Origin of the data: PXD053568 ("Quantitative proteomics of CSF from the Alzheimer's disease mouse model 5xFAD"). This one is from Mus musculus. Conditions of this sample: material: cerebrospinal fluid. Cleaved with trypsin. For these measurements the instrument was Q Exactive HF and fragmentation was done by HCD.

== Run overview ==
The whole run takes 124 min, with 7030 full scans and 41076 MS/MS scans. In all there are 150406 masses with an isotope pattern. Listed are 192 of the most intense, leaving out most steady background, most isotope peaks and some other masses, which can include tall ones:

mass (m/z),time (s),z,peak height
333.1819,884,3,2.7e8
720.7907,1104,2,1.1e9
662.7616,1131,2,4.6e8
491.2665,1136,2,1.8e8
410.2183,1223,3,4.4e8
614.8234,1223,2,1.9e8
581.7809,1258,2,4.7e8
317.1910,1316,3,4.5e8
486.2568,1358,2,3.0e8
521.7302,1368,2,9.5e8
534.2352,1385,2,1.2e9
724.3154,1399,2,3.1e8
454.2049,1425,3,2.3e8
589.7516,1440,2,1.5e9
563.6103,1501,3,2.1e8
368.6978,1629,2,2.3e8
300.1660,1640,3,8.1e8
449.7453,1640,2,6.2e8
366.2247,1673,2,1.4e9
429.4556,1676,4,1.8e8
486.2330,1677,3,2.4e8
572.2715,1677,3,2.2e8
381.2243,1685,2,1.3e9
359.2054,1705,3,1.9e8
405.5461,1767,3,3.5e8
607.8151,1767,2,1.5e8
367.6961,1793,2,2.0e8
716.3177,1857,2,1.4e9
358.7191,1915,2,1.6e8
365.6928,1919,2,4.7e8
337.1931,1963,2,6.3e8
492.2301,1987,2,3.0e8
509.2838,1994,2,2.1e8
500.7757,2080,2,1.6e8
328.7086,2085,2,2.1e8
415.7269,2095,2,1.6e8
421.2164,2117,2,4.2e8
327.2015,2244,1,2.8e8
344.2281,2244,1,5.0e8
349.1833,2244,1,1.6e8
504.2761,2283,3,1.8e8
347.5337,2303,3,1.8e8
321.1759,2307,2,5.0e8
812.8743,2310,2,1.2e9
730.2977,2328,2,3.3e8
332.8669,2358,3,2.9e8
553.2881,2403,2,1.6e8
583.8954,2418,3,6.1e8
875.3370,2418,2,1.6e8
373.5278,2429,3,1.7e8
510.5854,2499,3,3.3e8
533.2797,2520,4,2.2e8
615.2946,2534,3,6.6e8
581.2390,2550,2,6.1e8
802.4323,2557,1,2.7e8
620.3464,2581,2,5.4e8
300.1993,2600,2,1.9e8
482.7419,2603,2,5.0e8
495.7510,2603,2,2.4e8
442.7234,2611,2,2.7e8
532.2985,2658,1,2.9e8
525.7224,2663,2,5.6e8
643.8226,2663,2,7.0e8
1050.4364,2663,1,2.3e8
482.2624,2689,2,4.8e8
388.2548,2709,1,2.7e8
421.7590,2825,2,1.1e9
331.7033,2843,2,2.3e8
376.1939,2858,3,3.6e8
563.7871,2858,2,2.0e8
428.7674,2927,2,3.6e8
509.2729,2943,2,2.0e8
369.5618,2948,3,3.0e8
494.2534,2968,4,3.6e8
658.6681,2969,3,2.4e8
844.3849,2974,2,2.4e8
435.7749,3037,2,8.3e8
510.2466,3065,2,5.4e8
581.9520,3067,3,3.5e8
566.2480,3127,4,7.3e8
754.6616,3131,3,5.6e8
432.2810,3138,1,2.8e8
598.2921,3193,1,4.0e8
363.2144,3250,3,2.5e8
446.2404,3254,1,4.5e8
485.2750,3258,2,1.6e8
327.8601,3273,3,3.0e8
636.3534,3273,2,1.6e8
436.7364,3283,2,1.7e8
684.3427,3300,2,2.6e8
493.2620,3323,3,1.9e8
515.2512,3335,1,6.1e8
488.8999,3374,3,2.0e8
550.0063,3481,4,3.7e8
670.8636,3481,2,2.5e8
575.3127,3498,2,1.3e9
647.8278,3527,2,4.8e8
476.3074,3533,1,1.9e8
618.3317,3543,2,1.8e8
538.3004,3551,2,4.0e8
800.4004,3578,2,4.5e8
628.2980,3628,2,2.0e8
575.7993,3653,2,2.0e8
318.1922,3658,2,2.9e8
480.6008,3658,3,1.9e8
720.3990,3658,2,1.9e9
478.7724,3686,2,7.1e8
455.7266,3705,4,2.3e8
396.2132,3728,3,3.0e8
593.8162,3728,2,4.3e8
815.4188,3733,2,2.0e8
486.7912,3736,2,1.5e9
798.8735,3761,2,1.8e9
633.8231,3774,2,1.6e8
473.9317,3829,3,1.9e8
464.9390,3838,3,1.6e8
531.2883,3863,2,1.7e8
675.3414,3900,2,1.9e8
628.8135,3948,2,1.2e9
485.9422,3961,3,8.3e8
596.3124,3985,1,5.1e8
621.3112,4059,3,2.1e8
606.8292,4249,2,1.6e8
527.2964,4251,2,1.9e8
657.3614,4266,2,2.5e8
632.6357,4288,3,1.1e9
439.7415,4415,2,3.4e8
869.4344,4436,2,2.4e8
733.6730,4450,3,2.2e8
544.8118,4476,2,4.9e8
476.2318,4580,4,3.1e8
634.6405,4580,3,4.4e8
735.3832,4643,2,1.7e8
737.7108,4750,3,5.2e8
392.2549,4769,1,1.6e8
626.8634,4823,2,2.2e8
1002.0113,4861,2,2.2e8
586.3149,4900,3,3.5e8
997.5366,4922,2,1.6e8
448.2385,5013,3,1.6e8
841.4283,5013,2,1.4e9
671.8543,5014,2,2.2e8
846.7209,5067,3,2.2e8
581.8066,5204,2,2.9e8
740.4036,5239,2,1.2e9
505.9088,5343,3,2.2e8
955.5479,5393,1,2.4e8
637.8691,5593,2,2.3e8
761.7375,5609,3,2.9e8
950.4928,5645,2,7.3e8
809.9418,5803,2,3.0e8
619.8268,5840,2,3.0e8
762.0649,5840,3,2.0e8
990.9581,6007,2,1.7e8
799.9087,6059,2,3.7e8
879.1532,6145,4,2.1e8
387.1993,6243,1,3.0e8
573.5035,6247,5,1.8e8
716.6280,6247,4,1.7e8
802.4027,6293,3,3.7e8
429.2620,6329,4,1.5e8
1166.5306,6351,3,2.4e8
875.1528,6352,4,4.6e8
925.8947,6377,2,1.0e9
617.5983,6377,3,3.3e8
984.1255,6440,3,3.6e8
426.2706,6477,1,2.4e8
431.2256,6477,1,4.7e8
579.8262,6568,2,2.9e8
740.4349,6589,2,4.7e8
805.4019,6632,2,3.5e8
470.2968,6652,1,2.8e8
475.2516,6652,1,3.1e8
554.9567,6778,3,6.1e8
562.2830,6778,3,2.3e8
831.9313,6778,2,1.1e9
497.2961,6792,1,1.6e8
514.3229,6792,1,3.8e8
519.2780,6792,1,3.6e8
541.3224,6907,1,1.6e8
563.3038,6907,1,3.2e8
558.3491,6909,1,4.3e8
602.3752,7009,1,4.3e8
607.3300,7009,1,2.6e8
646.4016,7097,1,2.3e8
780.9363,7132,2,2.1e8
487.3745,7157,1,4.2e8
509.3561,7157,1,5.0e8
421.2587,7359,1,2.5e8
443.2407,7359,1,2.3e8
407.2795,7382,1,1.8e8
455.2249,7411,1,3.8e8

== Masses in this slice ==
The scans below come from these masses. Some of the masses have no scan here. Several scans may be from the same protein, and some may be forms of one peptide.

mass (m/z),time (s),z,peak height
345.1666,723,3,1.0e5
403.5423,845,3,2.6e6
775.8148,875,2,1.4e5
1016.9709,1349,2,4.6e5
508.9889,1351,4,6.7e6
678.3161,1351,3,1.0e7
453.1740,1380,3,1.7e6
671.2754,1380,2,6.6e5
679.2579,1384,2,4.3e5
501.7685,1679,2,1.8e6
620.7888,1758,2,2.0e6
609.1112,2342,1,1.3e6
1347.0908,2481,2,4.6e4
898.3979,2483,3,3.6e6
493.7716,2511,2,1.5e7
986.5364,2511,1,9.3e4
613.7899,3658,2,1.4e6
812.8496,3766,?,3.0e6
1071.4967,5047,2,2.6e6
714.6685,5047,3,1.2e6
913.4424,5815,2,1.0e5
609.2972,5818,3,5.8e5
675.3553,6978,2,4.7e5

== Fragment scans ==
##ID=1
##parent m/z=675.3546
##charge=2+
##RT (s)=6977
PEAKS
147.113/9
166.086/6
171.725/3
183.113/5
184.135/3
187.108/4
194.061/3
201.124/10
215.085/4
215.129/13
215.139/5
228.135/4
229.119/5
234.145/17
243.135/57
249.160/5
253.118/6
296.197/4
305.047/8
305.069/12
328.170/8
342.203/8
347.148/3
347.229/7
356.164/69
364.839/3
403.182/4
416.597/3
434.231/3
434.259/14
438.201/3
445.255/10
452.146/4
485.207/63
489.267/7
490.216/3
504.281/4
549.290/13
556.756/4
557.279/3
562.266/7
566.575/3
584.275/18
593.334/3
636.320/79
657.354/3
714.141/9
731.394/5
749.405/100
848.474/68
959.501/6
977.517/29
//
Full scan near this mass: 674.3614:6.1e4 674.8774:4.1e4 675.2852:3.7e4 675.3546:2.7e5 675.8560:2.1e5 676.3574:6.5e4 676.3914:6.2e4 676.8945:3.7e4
What it could be:
* C[Carbamidomethyl]VLEVISDSLSK | 99%
Source protein: Chromogranin-A (Chga, P26339)
Explained peaks: {"147.11": "y1", "234.15": "y2", "347.23": "y3", "434.26": "y4", "549.29": "y5", "636.32": "y6", "749.41": "y7", "848.47": "y8", "977.52": "y9", "489.27": "y9 2+", "731.39": "y7-H2O", "959.50": "y9-H2O", "183.11": "int(IS-H2O)", "201.12": "int(IS)", "215.14": "int(LE-CO)", "229.12": "int(EV)", "243.14": "int(LE)", "342.20": "int(VLE)", "403.18": "int(ISDS)"}

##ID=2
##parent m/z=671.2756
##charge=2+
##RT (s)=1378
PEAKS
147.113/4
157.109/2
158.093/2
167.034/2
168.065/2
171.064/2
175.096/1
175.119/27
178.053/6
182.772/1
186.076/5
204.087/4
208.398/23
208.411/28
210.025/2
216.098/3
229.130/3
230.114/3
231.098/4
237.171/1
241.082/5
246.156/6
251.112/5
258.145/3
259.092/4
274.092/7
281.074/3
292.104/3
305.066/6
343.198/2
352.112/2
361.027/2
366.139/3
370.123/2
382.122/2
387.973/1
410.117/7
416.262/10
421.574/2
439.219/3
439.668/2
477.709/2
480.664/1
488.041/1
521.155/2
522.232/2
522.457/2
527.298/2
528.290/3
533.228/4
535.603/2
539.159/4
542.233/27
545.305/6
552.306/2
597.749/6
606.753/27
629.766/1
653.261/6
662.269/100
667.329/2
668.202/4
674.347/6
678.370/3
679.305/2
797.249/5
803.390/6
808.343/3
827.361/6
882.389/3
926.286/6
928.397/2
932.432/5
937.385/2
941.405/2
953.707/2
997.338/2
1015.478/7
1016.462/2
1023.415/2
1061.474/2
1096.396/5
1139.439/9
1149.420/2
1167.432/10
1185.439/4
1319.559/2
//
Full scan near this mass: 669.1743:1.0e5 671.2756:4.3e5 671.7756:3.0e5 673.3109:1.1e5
What it could be:
* EEEEEEEAVAR with a sodium ion in place of a proton (+21.982 Da) (unlocalised) | 90%
Source protein: Chromogranin-A (Chga, P26339)
Explained peaks: {"175.12": "y1", "246.16": "y2", "416.26": "y4", "545.31": "y5", "674.35": "y6", "803.39": "y7", "932.43": "y8", "1061.47": "y9", "281.07": "b2", "410.12": "b3", "539.16": "b4", "668.20": "b5", "797.25": "b6", "926.29": "b7", "1096.40": "b9", "1167.43": "b10", "157.11": "y1-H2O", "158.09": "y1-NH3", "229.13": "y2-NH3", "527.30": "y5-H2O", "522.23": "y9-H2O 2+", "1149.42": "b10-H2O", "382.12": "a3", "1139.44": "a10", "662.27": "prec-H2O 2+", "231.10": "int(EE-CO)", "241.08": "int(EE-H2O)", "259.09": "int(EE)"}

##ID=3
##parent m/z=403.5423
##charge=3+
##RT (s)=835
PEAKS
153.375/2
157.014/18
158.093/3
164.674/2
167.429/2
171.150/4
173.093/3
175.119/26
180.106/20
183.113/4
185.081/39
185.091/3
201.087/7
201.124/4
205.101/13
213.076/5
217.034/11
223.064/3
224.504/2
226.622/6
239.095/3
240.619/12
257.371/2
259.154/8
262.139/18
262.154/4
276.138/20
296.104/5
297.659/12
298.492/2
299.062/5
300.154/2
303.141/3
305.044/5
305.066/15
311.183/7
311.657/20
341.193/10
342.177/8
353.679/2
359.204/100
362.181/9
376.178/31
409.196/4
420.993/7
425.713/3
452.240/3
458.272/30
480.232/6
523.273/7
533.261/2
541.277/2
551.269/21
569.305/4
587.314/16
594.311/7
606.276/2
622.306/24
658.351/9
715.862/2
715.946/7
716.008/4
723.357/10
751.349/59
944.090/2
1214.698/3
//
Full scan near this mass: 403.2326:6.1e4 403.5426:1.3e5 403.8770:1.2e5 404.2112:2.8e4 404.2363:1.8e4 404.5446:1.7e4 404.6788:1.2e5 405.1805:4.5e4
What it could be:
* HRDAAAEVPSR | 99%
Source protein: Chromogranin-A (Chga, P26339)
Explained peaks: {"175.12": "y1", "262.15": "y2", "359.20": "y3", "180.11": "y3 2+", "458.27": "y4", "587.31": "y5", "658.35": "y6", "409.20": "b3", "205.10": "b3 2+", "480.23": "b4", "240.62": "b4 2+", "551.27": "b5", "276.14": "b5 2+", "622.31": "b6", "311.66": "b6 2+", "751.35": "b7", "376.18": "b7 2+", "425.71": "b8 2+", "158.09": "y1-NH3", "341.19": "y3-H2O", "342.18": "y3-NH3", "569.31": "y5-H2O", "533.26": "b5-H2O", "303.14": "b6-NH3 2+", "452.24": "a4", "523.27": "a5", "594.31": "a6", "723.36": "a7", "173.09": "int(AE-CO)", "185.09": "int(PS)", "201.09": "int(AE)", "300.15": "int(AEV)"}

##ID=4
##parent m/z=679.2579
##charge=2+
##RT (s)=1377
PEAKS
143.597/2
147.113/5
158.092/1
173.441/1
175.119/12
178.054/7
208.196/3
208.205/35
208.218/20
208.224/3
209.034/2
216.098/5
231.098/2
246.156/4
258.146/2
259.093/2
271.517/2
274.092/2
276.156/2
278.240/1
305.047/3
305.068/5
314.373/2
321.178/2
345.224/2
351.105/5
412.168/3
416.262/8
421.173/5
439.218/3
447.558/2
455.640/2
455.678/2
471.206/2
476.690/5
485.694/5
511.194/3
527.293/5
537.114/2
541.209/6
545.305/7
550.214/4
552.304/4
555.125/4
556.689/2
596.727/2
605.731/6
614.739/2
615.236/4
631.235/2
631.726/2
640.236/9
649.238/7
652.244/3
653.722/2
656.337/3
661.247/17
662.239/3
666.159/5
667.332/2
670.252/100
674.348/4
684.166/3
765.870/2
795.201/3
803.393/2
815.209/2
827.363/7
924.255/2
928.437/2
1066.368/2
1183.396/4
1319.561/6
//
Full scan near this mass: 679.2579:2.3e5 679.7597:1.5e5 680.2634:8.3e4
Compared with scan 2, this peptide measures about 15.96 Da heavier. Shared peaks include scan 2's y1, y2, y4, y5, y6 and y7. Shifted by that mass: that scan's b4 to 555.13, b5 to 684.17, b10 to 1183.40.
What it could be:
* EEEEEEEAVAR, carrying a calcium ion in place of two protons (+37.947 Da) at an undetermined site | 90%
Source protein: Chromogranin-A (Chga, P26339)
Explained peaks: {"175.12": "y1", "246.16": "y2", "345.22": "y3", "416.26": "y4", "545.31": "y5", "674.35": "y6", "803.39": "y7", "550.21": "y9 2+", "614.74": "y10 2+", "259.09": "b2", "555.13": "b4", "684.17": "b5", "1183.40": "b10", "158.09": "y1-NH3", "527.29": "y5-H2O", "656.34": "y6-H2O", "541.21": "y9-H2O 2+", "605.73": "y10-H2O 2+", "537.11": "b4-H2O", "666.16": "b5-H2O", "795.20": "b6-H2O", "231.10": "a2", "670.25": "prec-H2O 2+", "615.24": "y10 2+ 13C"}

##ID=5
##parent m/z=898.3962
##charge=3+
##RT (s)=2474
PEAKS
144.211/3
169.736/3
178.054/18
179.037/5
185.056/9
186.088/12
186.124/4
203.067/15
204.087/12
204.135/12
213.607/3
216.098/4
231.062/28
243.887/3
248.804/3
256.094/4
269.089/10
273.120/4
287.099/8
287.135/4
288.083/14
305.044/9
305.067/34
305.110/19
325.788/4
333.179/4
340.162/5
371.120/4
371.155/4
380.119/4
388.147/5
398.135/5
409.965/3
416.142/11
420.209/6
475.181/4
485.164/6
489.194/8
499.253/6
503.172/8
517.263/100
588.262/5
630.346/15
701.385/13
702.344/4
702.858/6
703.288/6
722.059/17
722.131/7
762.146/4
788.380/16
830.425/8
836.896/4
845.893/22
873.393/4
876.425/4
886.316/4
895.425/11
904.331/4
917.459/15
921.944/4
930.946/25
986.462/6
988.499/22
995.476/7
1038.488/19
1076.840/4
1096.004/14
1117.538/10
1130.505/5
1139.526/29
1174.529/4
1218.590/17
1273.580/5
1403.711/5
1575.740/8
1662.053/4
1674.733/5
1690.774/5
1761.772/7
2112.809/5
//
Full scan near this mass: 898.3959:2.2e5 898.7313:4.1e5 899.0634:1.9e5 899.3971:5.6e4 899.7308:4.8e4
What it could be:
* DDGQSDSQAVDGDGKTEASEALPSEGK | 99%
Source protein: Chromogranin-A (Chga, P26339)
Explained peaks: {"204.14": "y2", "333.18": "y3", "420.21": "y4", "517.26": "y5", "630.35": "y6", "701.39": "y7", "830.43": "y8", "917.46": "y9", "988.50": "y10", "1117.54": "y11", "1218.59": "y12", "1403.71": "y14", "1575.74": "y16", "788.38": "y16 2+", "1690.77": "y17", "845.89": "y17 2+", "895.43": "y18 2+", "930.95": "y19 2+", "1038.49": "y21 2+", "1096.00": "y22 2+", "1139.53": "y23 2+", "231.06": "b2", "288.08": "b3", "416.14": "b4", "503.17": "b5", "904.33": "b9", "186.12": "y2-H2O", "499.25": "y5-H2O", "921.94": "y19-H2O 2+", "986.46": "y20-NH3 2+", "398.14": "b4-H2O", "485.16": "b5-H2O", "886.32": "b9-H2O", "203.07": "a2", "388.15": "a4", "475.18": "a5", "186.09": "int(GQ)", "216.10": "int(QS)", "273.12": "int(GQS)", "287.14": "int(SQA)", "371.16": "int(PSEG)"}

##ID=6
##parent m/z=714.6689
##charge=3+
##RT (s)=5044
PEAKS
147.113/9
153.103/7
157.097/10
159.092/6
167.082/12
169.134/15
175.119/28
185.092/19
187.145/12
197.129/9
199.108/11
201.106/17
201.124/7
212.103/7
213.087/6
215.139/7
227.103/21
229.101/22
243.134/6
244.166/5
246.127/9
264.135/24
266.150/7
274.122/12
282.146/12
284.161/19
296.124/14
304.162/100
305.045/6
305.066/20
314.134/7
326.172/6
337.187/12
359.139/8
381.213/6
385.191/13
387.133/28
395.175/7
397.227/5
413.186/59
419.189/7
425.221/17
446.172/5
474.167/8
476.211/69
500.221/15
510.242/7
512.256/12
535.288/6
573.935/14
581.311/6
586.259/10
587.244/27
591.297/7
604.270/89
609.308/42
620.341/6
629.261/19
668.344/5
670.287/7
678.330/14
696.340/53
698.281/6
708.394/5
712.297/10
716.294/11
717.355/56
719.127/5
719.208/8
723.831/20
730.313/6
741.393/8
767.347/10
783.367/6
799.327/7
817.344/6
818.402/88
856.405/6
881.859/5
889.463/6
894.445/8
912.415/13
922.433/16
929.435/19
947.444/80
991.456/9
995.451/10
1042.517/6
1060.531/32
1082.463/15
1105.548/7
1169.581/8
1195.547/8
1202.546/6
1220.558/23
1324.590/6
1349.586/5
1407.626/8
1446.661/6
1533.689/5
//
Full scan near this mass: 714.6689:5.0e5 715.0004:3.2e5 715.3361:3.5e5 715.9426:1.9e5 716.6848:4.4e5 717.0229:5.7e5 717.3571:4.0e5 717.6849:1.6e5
What it could be:
* PSPMPVSPEC[Carbamidomethyl]LETLQGDER | 99%
Source protein: Chromogranin-A (Chga, P26339)
Explained peaks: {"175.12": "y1", "304.16": "y2", "419.19": "y3", "476.21": "y4", "604.27": "y5", "717.36": "y6", "818.40": "y7", "947.44": "y8", "1060.53": "y9", "1220.56": "y10", "1446.66": "y12", "723.83": "y12 2+", "1533.69": "y13", "767.35": "y13 2+", "185.09": "b2", "282.15": "b3", "413.19": "b4", "510.24": "b5", "609.31": "b6", "696.34": "b7", "922.43": "b9", "1082.46": "b10", "1195.55": "b11", "1324.59": "b12", "586.26": "y5-H2O", "587.24": "y5-NH3", "929.44": "y8-H2O", "1042.52": "y9-H2O", "1202.55": "y10-H2O", "856.41": "y15-H2O 2+", "167.08": "b2-H2O", "264.14": "b3-H2O", "395.18": "b4-H2O", "591.30": "b6-H2O", "678.33": "b7-H2O", "1407.63": "b13-H2O", "157.10": "a2", "385.19": "a4", "581.31": "a6", "668.34": "a7", "894.45": "a9", "169.13": "int(PV-CO)", "187.15": "int(TL-CO)", "197.13": "int(PV)", "199.11": "int(PE-CO)", "201.11": "int(PM-CO)", "215.14": "int(TL)", "227.10": "int(PE)", "229.10": "int(PM)", "243.13": "int(LE)", "246.13": "int(C[Carbamidomethyl]L-CO)", "266.15": "int(PVS-H2O)", "274.12": "int(C[Carbamidomethyl]L)", "284.16": "int(PVS)", "296.12": "int(SPE-H2O)", "314.13": "int(SPE)", "381.21": "int(PVSP)", "387.13": "int(PEC[Carbamidomethyl])", "425.22": "int(PMPV)", "474.17": "int(SPEC[Carbamidomethyl])", "500.22": "int(PEC[Carbamidomethyl]L)", "512.26": "int(PMPVS)", "629.26": "int(PEC[Carbamidomethyl]LE)", "670.29": "int(PVSPEC[Carbamidomethyl])", "730.31": "int(PEC[Carbamidomethyl]LET)"}

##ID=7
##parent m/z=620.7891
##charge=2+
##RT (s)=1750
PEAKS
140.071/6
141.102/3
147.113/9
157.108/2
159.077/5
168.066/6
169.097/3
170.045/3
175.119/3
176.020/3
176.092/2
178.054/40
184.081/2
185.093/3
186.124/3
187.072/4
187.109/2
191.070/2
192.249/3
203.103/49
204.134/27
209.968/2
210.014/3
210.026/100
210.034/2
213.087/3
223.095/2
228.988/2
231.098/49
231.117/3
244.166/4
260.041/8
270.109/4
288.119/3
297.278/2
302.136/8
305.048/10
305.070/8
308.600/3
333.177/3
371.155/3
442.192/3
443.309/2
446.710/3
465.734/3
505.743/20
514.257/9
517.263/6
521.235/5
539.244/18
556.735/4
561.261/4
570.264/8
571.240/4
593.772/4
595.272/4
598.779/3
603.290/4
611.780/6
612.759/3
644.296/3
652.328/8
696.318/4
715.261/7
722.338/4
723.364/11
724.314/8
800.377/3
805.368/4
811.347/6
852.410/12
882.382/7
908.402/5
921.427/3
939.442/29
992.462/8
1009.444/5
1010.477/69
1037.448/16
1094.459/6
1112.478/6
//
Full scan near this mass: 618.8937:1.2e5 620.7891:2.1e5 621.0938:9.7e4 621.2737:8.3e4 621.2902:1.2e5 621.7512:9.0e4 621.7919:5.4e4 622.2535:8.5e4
What it could be: unidentified

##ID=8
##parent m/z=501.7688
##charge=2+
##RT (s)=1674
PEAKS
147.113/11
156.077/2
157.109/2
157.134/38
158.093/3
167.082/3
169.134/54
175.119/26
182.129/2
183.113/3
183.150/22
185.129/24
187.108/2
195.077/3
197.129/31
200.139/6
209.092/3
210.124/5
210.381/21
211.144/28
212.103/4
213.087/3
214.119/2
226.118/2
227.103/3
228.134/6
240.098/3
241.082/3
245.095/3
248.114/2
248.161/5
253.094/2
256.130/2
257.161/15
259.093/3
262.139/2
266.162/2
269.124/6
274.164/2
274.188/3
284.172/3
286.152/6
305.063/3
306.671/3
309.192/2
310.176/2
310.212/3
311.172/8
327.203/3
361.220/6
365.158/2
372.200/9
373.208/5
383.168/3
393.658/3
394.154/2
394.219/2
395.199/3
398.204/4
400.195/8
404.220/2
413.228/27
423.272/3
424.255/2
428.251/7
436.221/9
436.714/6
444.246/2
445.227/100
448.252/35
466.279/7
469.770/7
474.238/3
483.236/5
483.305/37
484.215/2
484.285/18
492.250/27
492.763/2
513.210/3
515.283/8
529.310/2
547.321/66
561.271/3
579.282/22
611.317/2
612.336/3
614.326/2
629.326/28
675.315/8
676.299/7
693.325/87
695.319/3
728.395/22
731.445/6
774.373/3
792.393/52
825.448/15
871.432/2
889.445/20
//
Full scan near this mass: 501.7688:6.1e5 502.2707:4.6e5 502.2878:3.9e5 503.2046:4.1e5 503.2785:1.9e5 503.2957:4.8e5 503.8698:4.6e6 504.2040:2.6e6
What it could be:
* LPVNSPM[Oxidation]TK | 98%
Source protein: Chromogranin-A (Chga, P26339)
Explained peaks: {"147.11": "y1", "248.16": "y2", "395.20": "y3", "492.25": "y4", "579.28": "y5", "693.33": "y6", "792.39": "y7", "889.45": "y8", "445.23": "y8 2+", "211.14": "b2", "310.21": "b3", "424.26": "b4", "428.25": "y4-CH4SO", "474.24": "y4-H2O", "515.28": "y5-CH4SO", "561.27": "y5-H2O", "629.33": "y6-CH4SO", "675.32": "y6-H2O", "676.30": "y6-NH3", "728.40": "y7-CH4SO", "825.45": "y8-CH4SO", "871.43": "y8-H2O", "413.23": "y8-CH4SO 2+", "436.22": "y8-H2O 2+", "436.71": "y8-NH3 2+", "183.15": "a2", "469.77": "prec-CH4SO 2+", "492.76": "prec-H2O 2+", "311.17": "int(PVN)", "398.20": "int(PVNS)"}

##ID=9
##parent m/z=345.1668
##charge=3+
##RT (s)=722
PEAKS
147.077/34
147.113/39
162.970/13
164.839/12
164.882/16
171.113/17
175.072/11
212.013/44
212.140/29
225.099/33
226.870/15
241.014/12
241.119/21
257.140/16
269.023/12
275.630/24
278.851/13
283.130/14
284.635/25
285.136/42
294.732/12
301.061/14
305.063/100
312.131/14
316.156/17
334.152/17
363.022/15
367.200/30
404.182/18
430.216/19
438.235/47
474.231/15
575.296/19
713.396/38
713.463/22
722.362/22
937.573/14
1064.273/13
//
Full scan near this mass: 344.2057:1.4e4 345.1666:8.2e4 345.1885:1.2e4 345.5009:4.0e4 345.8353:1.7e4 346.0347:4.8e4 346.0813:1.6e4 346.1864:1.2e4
What it could be:
* SSHFHAGYK | 99%
Source protein: Chromogranin-A (Chga, P26339)
Explained peaks: {"147.11": "y1", "367.20": "y3", "438.24": "y4", "575.30": "y5", "722.36": "y6", "430.22": "y7 2+", "316.16": "y8 3+", "175.07": "b2", "312.13": "b3", "334.15": "b6 2+", "147.08": "a2"}

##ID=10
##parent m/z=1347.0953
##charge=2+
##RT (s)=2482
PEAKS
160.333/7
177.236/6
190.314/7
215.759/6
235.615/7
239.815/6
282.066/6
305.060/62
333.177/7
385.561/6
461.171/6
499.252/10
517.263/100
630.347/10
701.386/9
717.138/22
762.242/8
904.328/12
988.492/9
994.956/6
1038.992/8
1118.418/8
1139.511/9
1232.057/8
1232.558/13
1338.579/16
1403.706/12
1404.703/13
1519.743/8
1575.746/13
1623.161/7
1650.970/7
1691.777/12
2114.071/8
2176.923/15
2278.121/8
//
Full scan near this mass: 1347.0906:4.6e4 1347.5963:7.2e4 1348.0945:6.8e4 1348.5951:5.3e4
Same neutral mass as scan 5, in a different charge state and at about the same time. Recurring here: scan 5's y3, y5, y6, y7, y10, y14, y16 and y23 2+.
What it could be:
* DDGQSDSQAVDGDGKTEASEALPSEGK | 90%
Source protein: Chromogranin-A (Chga, P26339)
Explained peaks: {"333.18": "y3", "517.26": "y5", "630.35": "y6", "701.39": "y7", "988.49": "y10", "1403.71": "y14", "1575.75": "y16", "1139.51": "y23 2+", "1232.06": "y25 2+", "904.33": "b9", "1118.42": "b11", "2176.92": "b22", "499.25": "y5-H2O", "1338.58": "prec-NH3 2+", "1232.56": "y25 2+ 13C", "1404.70": "y14 13C"}

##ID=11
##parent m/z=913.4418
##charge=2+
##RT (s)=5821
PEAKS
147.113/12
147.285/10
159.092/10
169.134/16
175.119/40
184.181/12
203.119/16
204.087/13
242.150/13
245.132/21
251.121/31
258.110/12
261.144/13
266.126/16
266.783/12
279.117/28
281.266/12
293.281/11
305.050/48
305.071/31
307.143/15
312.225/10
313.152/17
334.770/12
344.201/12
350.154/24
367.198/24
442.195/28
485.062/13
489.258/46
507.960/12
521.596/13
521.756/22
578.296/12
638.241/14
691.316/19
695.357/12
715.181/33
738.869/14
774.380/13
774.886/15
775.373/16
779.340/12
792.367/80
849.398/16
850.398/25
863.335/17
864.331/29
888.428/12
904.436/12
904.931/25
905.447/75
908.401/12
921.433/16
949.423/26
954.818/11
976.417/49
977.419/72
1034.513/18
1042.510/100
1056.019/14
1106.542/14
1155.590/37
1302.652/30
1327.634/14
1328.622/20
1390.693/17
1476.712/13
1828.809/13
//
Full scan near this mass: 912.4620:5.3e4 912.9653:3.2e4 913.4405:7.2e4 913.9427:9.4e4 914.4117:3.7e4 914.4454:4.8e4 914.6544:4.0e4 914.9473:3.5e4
What it could be:
* FMASSFLHLTSDQWR | 99%
Source protein: Ig lambda-2 chain C region (Iglc2, P01844)
Explained peaks: {"175.12": "y1", "489.26": "y3", "691.32": "y5", "792.37": "y6", "905.45": "y7", "1042.51": "y8", "521.76": "y8 2+", "1155.59": "y9", "578.30": "y9 2+", "1302.65": "y10", "695.36": "y11 2+", "1476.71": "y12", "738.87": "y12 2+", "774.38": "y13 2+", "279.12": "b2", "350.15": "b3", "921.43": "b8", "1034.51": "b9", "888.43": "y7-NH3", "251.12": "a2", "904.44": "prec-H2O 2+", "904.93": "prec-NH3 2+", "159.09": "W immonium", "774.89": "y13 2+ 13C"}

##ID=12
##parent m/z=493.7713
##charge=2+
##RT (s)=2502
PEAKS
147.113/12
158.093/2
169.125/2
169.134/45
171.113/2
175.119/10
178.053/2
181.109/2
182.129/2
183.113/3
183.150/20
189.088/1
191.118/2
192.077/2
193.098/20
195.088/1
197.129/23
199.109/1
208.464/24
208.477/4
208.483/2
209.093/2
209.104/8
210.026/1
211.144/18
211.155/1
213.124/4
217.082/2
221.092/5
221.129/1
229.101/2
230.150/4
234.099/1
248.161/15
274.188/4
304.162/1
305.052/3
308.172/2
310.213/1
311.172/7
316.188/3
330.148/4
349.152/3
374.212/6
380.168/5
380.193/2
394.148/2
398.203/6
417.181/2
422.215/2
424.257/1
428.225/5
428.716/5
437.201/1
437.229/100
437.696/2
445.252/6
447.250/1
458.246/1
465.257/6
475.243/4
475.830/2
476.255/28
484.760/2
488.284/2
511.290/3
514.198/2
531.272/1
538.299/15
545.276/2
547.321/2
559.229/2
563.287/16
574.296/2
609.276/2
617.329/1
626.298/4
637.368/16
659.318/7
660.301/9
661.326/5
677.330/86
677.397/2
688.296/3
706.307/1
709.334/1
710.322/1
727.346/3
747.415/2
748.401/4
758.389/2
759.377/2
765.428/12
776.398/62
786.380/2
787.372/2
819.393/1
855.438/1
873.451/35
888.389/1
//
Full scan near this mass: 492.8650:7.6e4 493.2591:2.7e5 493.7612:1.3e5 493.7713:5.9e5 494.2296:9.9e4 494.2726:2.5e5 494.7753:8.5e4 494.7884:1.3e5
Against scan 8, this peptide measures about 16.00 Da lighter. The peaks in common include that scan's b2, b3, b4, y1 and y2. Moved by the same mass: that scan's y4 to 476.26, y5 to 563.29, y6 to 677.33, y7 to 776.40, y8 to 873.45.
What it could be:
* LPVNSPMTK | 99%
Source protein: Chromogranin-A (Chga, P26339)
Explained peaks: {"147.11": "y1", "248.16": "y2", "476.26": "y4", "563.29": "y5", "677.33": "y6", "776.40": "y7", "873.45": "y8", "437.23": "y8 2+", "211.14": "b2", "310.21": "b3", "424.26": "b4", "511.29": "b5", "230.15": "y2-H2O", "458.25": "y4-H2O", "545.28": "y5-H2O", "659.32": "y6-H2O", "660.30": "y6-NH3", "758.39": "y7-H2O", "759.38": "y7-NH3", "380.19": "y7-NH3 2+", "855.44": "y8-H2O", "428.23": "y8-H2O 2+", "428.72": "y8-NH3 2+", "183.15": "a2", "169.13": "int(PV-CO)", "197.13": "int(PV)", "229.10": "int(PM)", "311.17": "int(PVN)", "330.15": "int(PMT)", "398.20": "int(PVNS)", "417.18": "int(SPMT)", "626.30": "int(PVNSPM)"}

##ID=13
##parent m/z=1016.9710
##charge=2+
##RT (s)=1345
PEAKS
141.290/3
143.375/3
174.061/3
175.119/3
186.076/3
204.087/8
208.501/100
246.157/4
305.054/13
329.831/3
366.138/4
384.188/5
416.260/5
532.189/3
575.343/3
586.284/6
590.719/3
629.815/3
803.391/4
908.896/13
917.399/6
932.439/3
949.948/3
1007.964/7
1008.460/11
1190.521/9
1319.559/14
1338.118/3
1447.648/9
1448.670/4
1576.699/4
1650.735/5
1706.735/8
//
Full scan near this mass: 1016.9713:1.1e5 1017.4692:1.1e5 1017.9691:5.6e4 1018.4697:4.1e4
Relative to scan 4, the neutral mass is about 675.43 Da heavier. Shared peaks include scan 4's y1, y2, y4 and y7.
What it could be:
* AKQEEKEEEEEEEAVAR | 99%
Source protein: Chromogranin-A (Chga, P26339)
Explained peaks: {"175.12": "y1", "246.16": "y2", "416.26": "y4", "803.39": "y7", "932.44": "y8", "1190.52": "y10", "1319.56": "y11", "1447.65": "y12", "1576.70": "y13", "917.40": "y15 2+", "586.28": "b5", "908.90": "y15-NH3 2+", "1007.96": "prec-H2O 2+", "1008.46": "prec-NH3 2+"}

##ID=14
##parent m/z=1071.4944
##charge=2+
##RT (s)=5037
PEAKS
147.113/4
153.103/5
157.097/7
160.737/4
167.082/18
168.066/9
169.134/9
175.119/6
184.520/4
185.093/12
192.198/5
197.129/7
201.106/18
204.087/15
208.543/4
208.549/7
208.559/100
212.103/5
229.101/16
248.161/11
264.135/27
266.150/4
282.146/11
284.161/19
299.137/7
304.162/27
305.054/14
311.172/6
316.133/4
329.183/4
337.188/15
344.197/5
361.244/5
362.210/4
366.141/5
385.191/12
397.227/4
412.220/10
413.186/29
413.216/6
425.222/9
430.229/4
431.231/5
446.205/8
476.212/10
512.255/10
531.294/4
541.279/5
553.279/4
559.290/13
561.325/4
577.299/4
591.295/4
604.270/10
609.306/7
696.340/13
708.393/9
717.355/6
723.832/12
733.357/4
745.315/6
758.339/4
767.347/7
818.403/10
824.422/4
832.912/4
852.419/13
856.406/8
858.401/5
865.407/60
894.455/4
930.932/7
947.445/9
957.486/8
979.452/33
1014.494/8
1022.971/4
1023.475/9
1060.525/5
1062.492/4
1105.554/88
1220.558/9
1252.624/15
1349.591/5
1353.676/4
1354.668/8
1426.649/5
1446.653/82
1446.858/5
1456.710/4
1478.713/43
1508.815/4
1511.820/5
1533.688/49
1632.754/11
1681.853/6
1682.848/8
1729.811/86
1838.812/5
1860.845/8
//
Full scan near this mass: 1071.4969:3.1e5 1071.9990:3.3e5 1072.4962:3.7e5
The same neutral mass as scan 6, in a different charge state and at about the same time. Shared peaks include that scan's y7, y8, y9, y10, y12, y12 2+, y13 and y13 2+.
What it could be:
* PSPMPVSPEC[Carbamidomethyl]LETLQGDER | 99%
Source protein: Chromogranin-A (Chga, P26339)
Explained peaks: {"175.12": "y1", "304.16": "y2", "476.21": "y4", "604.27": "y5", "717.36": "y6", "818.40": "y7", "947.45": "y8", "1060.53": "y9", "1220.56": "y10", "1349.59": "y11", "1446.65": "y12", "723.83": "y12 2+", "1533.69": "y13", "767.35": "y13 2+", "1632.75": "y14", "1729.81": "y15", "865.41": "y15 2+", "1860.85": "y16", "930.93": "y16 2+", "979.45": "y17 2+", "1022.97": "y18 2+", "185.09": "b2", "282.15": "b3", "413.19": "b4", "609.31": "b6", "696.34": "b7", "758.34": "y13-H2O 2+", "856.41": "y15-H2O 2+", "167.08": "b2-H2O", "264.14": "b3-H2O", "591.30": "b6-H2O", "157.10": "a2", "385.19": "a4", "1062.49": "prec-H2O 2+", "169.13": "int(PV-CO)", "197.13": "int(PV)", "201.11": "int(PM-CO)", "229.10": "int(PM)", "266.15": "int(PVS-H2O)", "284.16": "int(PVS)", "316.13": "int(SPM)", "425.22": "int(PMPV)", "512.26": "int(PMPVS)"}

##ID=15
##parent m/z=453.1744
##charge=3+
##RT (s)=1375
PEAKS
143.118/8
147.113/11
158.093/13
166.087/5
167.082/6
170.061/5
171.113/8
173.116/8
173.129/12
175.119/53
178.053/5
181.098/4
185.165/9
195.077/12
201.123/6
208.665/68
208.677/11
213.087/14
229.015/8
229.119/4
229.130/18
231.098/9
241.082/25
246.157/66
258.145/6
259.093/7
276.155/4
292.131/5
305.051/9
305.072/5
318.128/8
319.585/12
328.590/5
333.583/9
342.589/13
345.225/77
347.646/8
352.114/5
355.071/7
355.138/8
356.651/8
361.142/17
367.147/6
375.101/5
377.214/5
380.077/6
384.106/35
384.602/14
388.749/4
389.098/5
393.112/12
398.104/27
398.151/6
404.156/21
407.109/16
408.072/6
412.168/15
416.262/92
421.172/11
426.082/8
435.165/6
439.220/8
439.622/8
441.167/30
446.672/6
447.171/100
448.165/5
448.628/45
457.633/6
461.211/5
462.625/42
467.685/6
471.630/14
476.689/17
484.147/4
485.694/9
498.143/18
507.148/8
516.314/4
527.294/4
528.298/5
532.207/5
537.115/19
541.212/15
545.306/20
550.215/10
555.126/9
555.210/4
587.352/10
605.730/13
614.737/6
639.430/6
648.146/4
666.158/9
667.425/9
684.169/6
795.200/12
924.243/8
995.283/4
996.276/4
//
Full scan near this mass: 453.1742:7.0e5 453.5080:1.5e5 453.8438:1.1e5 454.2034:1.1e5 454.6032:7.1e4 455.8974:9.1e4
Same neutral mass as scan 4, at another charge and at about the same time. A modification may sit on another residue here, which would move the fragments between the two sites. Recurring here: that scan's b5, y1, y2, y3, y4, y5, y9 2+ and y10 2+.
What it could be:
* EEEEEEEAVAR and a calcium ion in place of two protons (+37.947 Da), position not fixed by the fragments | 90%
Source protein: Chromogranin-A (Chga, P26339)
Explained peaks: {"175.12": "y1", "246.16": "y2", "345.23": "y3", "173.12": "y3 2+", "416.26": "y4", "545.31": "y5", "421.17": "y7 2+", "485.69": "y8 2+", "550.22": "y9 2+", "367.15": "y9 3+", "614.74": "y10 2+", "259.09": "b2", "684.17": "b5", "158.09": "y1-NH3", "229.13": "y2-NH3", "527.29": "y5-H2O", "412.17": "y7-H2O 2+", "476.69": "y8-H2O 2+", "541.21": "y9-H2O 2+", "605.73": "y10-H2O 2+", "241.08": "b2-H2O", "666.16": "b5-H2O", "795.20": "b6-H2O", "924.24": "b7-H2O", "995.28": "b8-H2O", "231.10": "a2", "447.17": "prec-H2O 3+", "143.12": "int(AV-CO)", "171.11": "int(AV)", "408.07": "int(EEE[Cation:Ca]-H2O)", "426.08": "int(EEE[Cation:Ca])", "555.13": "int(EEEE[Cation:Ca])"}

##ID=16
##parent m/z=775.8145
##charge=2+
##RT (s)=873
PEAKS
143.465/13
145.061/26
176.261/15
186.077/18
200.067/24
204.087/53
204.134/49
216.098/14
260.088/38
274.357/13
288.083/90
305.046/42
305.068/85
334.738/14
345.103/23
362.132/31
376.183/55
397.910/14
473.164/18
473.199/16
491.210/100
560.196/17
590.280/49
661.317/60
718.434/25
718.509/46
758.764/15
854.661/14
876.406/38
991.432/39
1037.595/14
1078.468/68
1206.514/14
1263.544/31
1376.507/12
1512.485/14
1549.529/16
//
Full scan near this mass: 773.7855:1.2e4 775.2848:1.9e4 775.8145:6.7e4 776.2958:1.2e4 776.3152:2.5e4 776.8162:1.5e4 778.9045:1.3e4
What it could be:
* [Carbamidomethyl]-DDGQSDSQAVDGDGK | 65%
* anything else | 35%
Source protein: Chromogranin-A (Chga, P26339), if the peptide is right
Explained peaks: {"204.13": "y2", "376.18": "y4", "491.21": "y5", "590.28": "y6", "661.32": "y7", "876.41": "y9", "991.43": "y10", "1078.47": "y11", "1206.51": "y12", "1263.54": "y13", "288.08": "b2", "345.10": "b3", "473.16": "b4", "560.20": "b5", "473.20": "y5-H2O", "145.06": "a1", "260.09": "a2", "216.10": "int(QS)"}

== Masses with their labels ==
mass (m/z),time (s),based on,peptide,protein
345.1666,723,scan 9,SSHFHAGYK,Chga
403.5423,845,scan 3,HRDAAAEVPSR,Chga
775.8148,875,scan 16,[Carbamidomethyl]-DDGQSDSQAVDGDGK (uncertain),"Chga, if the peptide is right"
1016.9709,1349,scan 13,AKQEEKEEEEEEEAVAR,Chga
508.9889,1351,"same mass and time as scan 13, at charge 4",AKQEEKEEEEEEEAVAR,Chga
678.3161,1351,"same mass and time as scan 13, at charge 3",AKQEEKEEEEEEEAVAR,Chga
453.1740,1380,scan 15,EEEEEEEAVAR with a calcium ion in place of two protons (+37.947 Da) (unlocalised),Chga
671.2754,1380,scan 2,EEEEEEEAVAR with a sodium ion in place of a proton (+21.982 Da); the site is not settled,Chga
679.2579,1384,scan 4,"EEEEEEEAVAR and a calcium ion in place of two protons (+37.947 Da), position not fixed by the fragments",Chga
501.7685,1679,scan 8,LPVNSPM[Oxidation]TK,Chga
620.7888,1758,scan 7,no label,-
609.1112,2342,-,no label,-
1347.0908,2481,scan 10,DDGQSDSQAVDGDGKTEASEALPSEGK,Chga
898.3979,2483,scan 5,DDGQSDSQAVDGDGKTEASEALPSEGK,Chga
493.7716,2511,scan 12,LPVNSPMTK,Chga
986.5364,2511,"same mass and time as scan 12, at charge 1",LPVNSPMTK,Chga
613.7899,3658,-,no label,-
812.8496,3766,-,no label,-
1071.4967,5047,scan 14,PSPMPVSPEC[Carbamidomethyl]LETLQGDER,Chga
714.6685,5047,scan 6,PSPMPVSPEC[Carbamidomethyl]LETLQGDER,Chga
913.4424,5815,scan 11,FMASSFLHLTSDQWR,Iglc2
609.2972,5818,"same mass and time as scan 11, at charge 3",FMASSFLHLTSDQWR,Iglc2
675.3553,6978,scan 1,C[Carbamidomethyl]VLEVISDSLSK,Chga

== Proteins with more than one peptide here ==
- Scans 1, 2, 3, 4, 5, 6, 8, 9, 10, 12, 13, 14 and 15: 8 peptides of Chromogranin-A (Chga, P26339). These scans cover residues 19-27, 35-65, 137-147, 233-249, 263-271 and 276-302 of its 463 residues. Scan 16 may belong here too.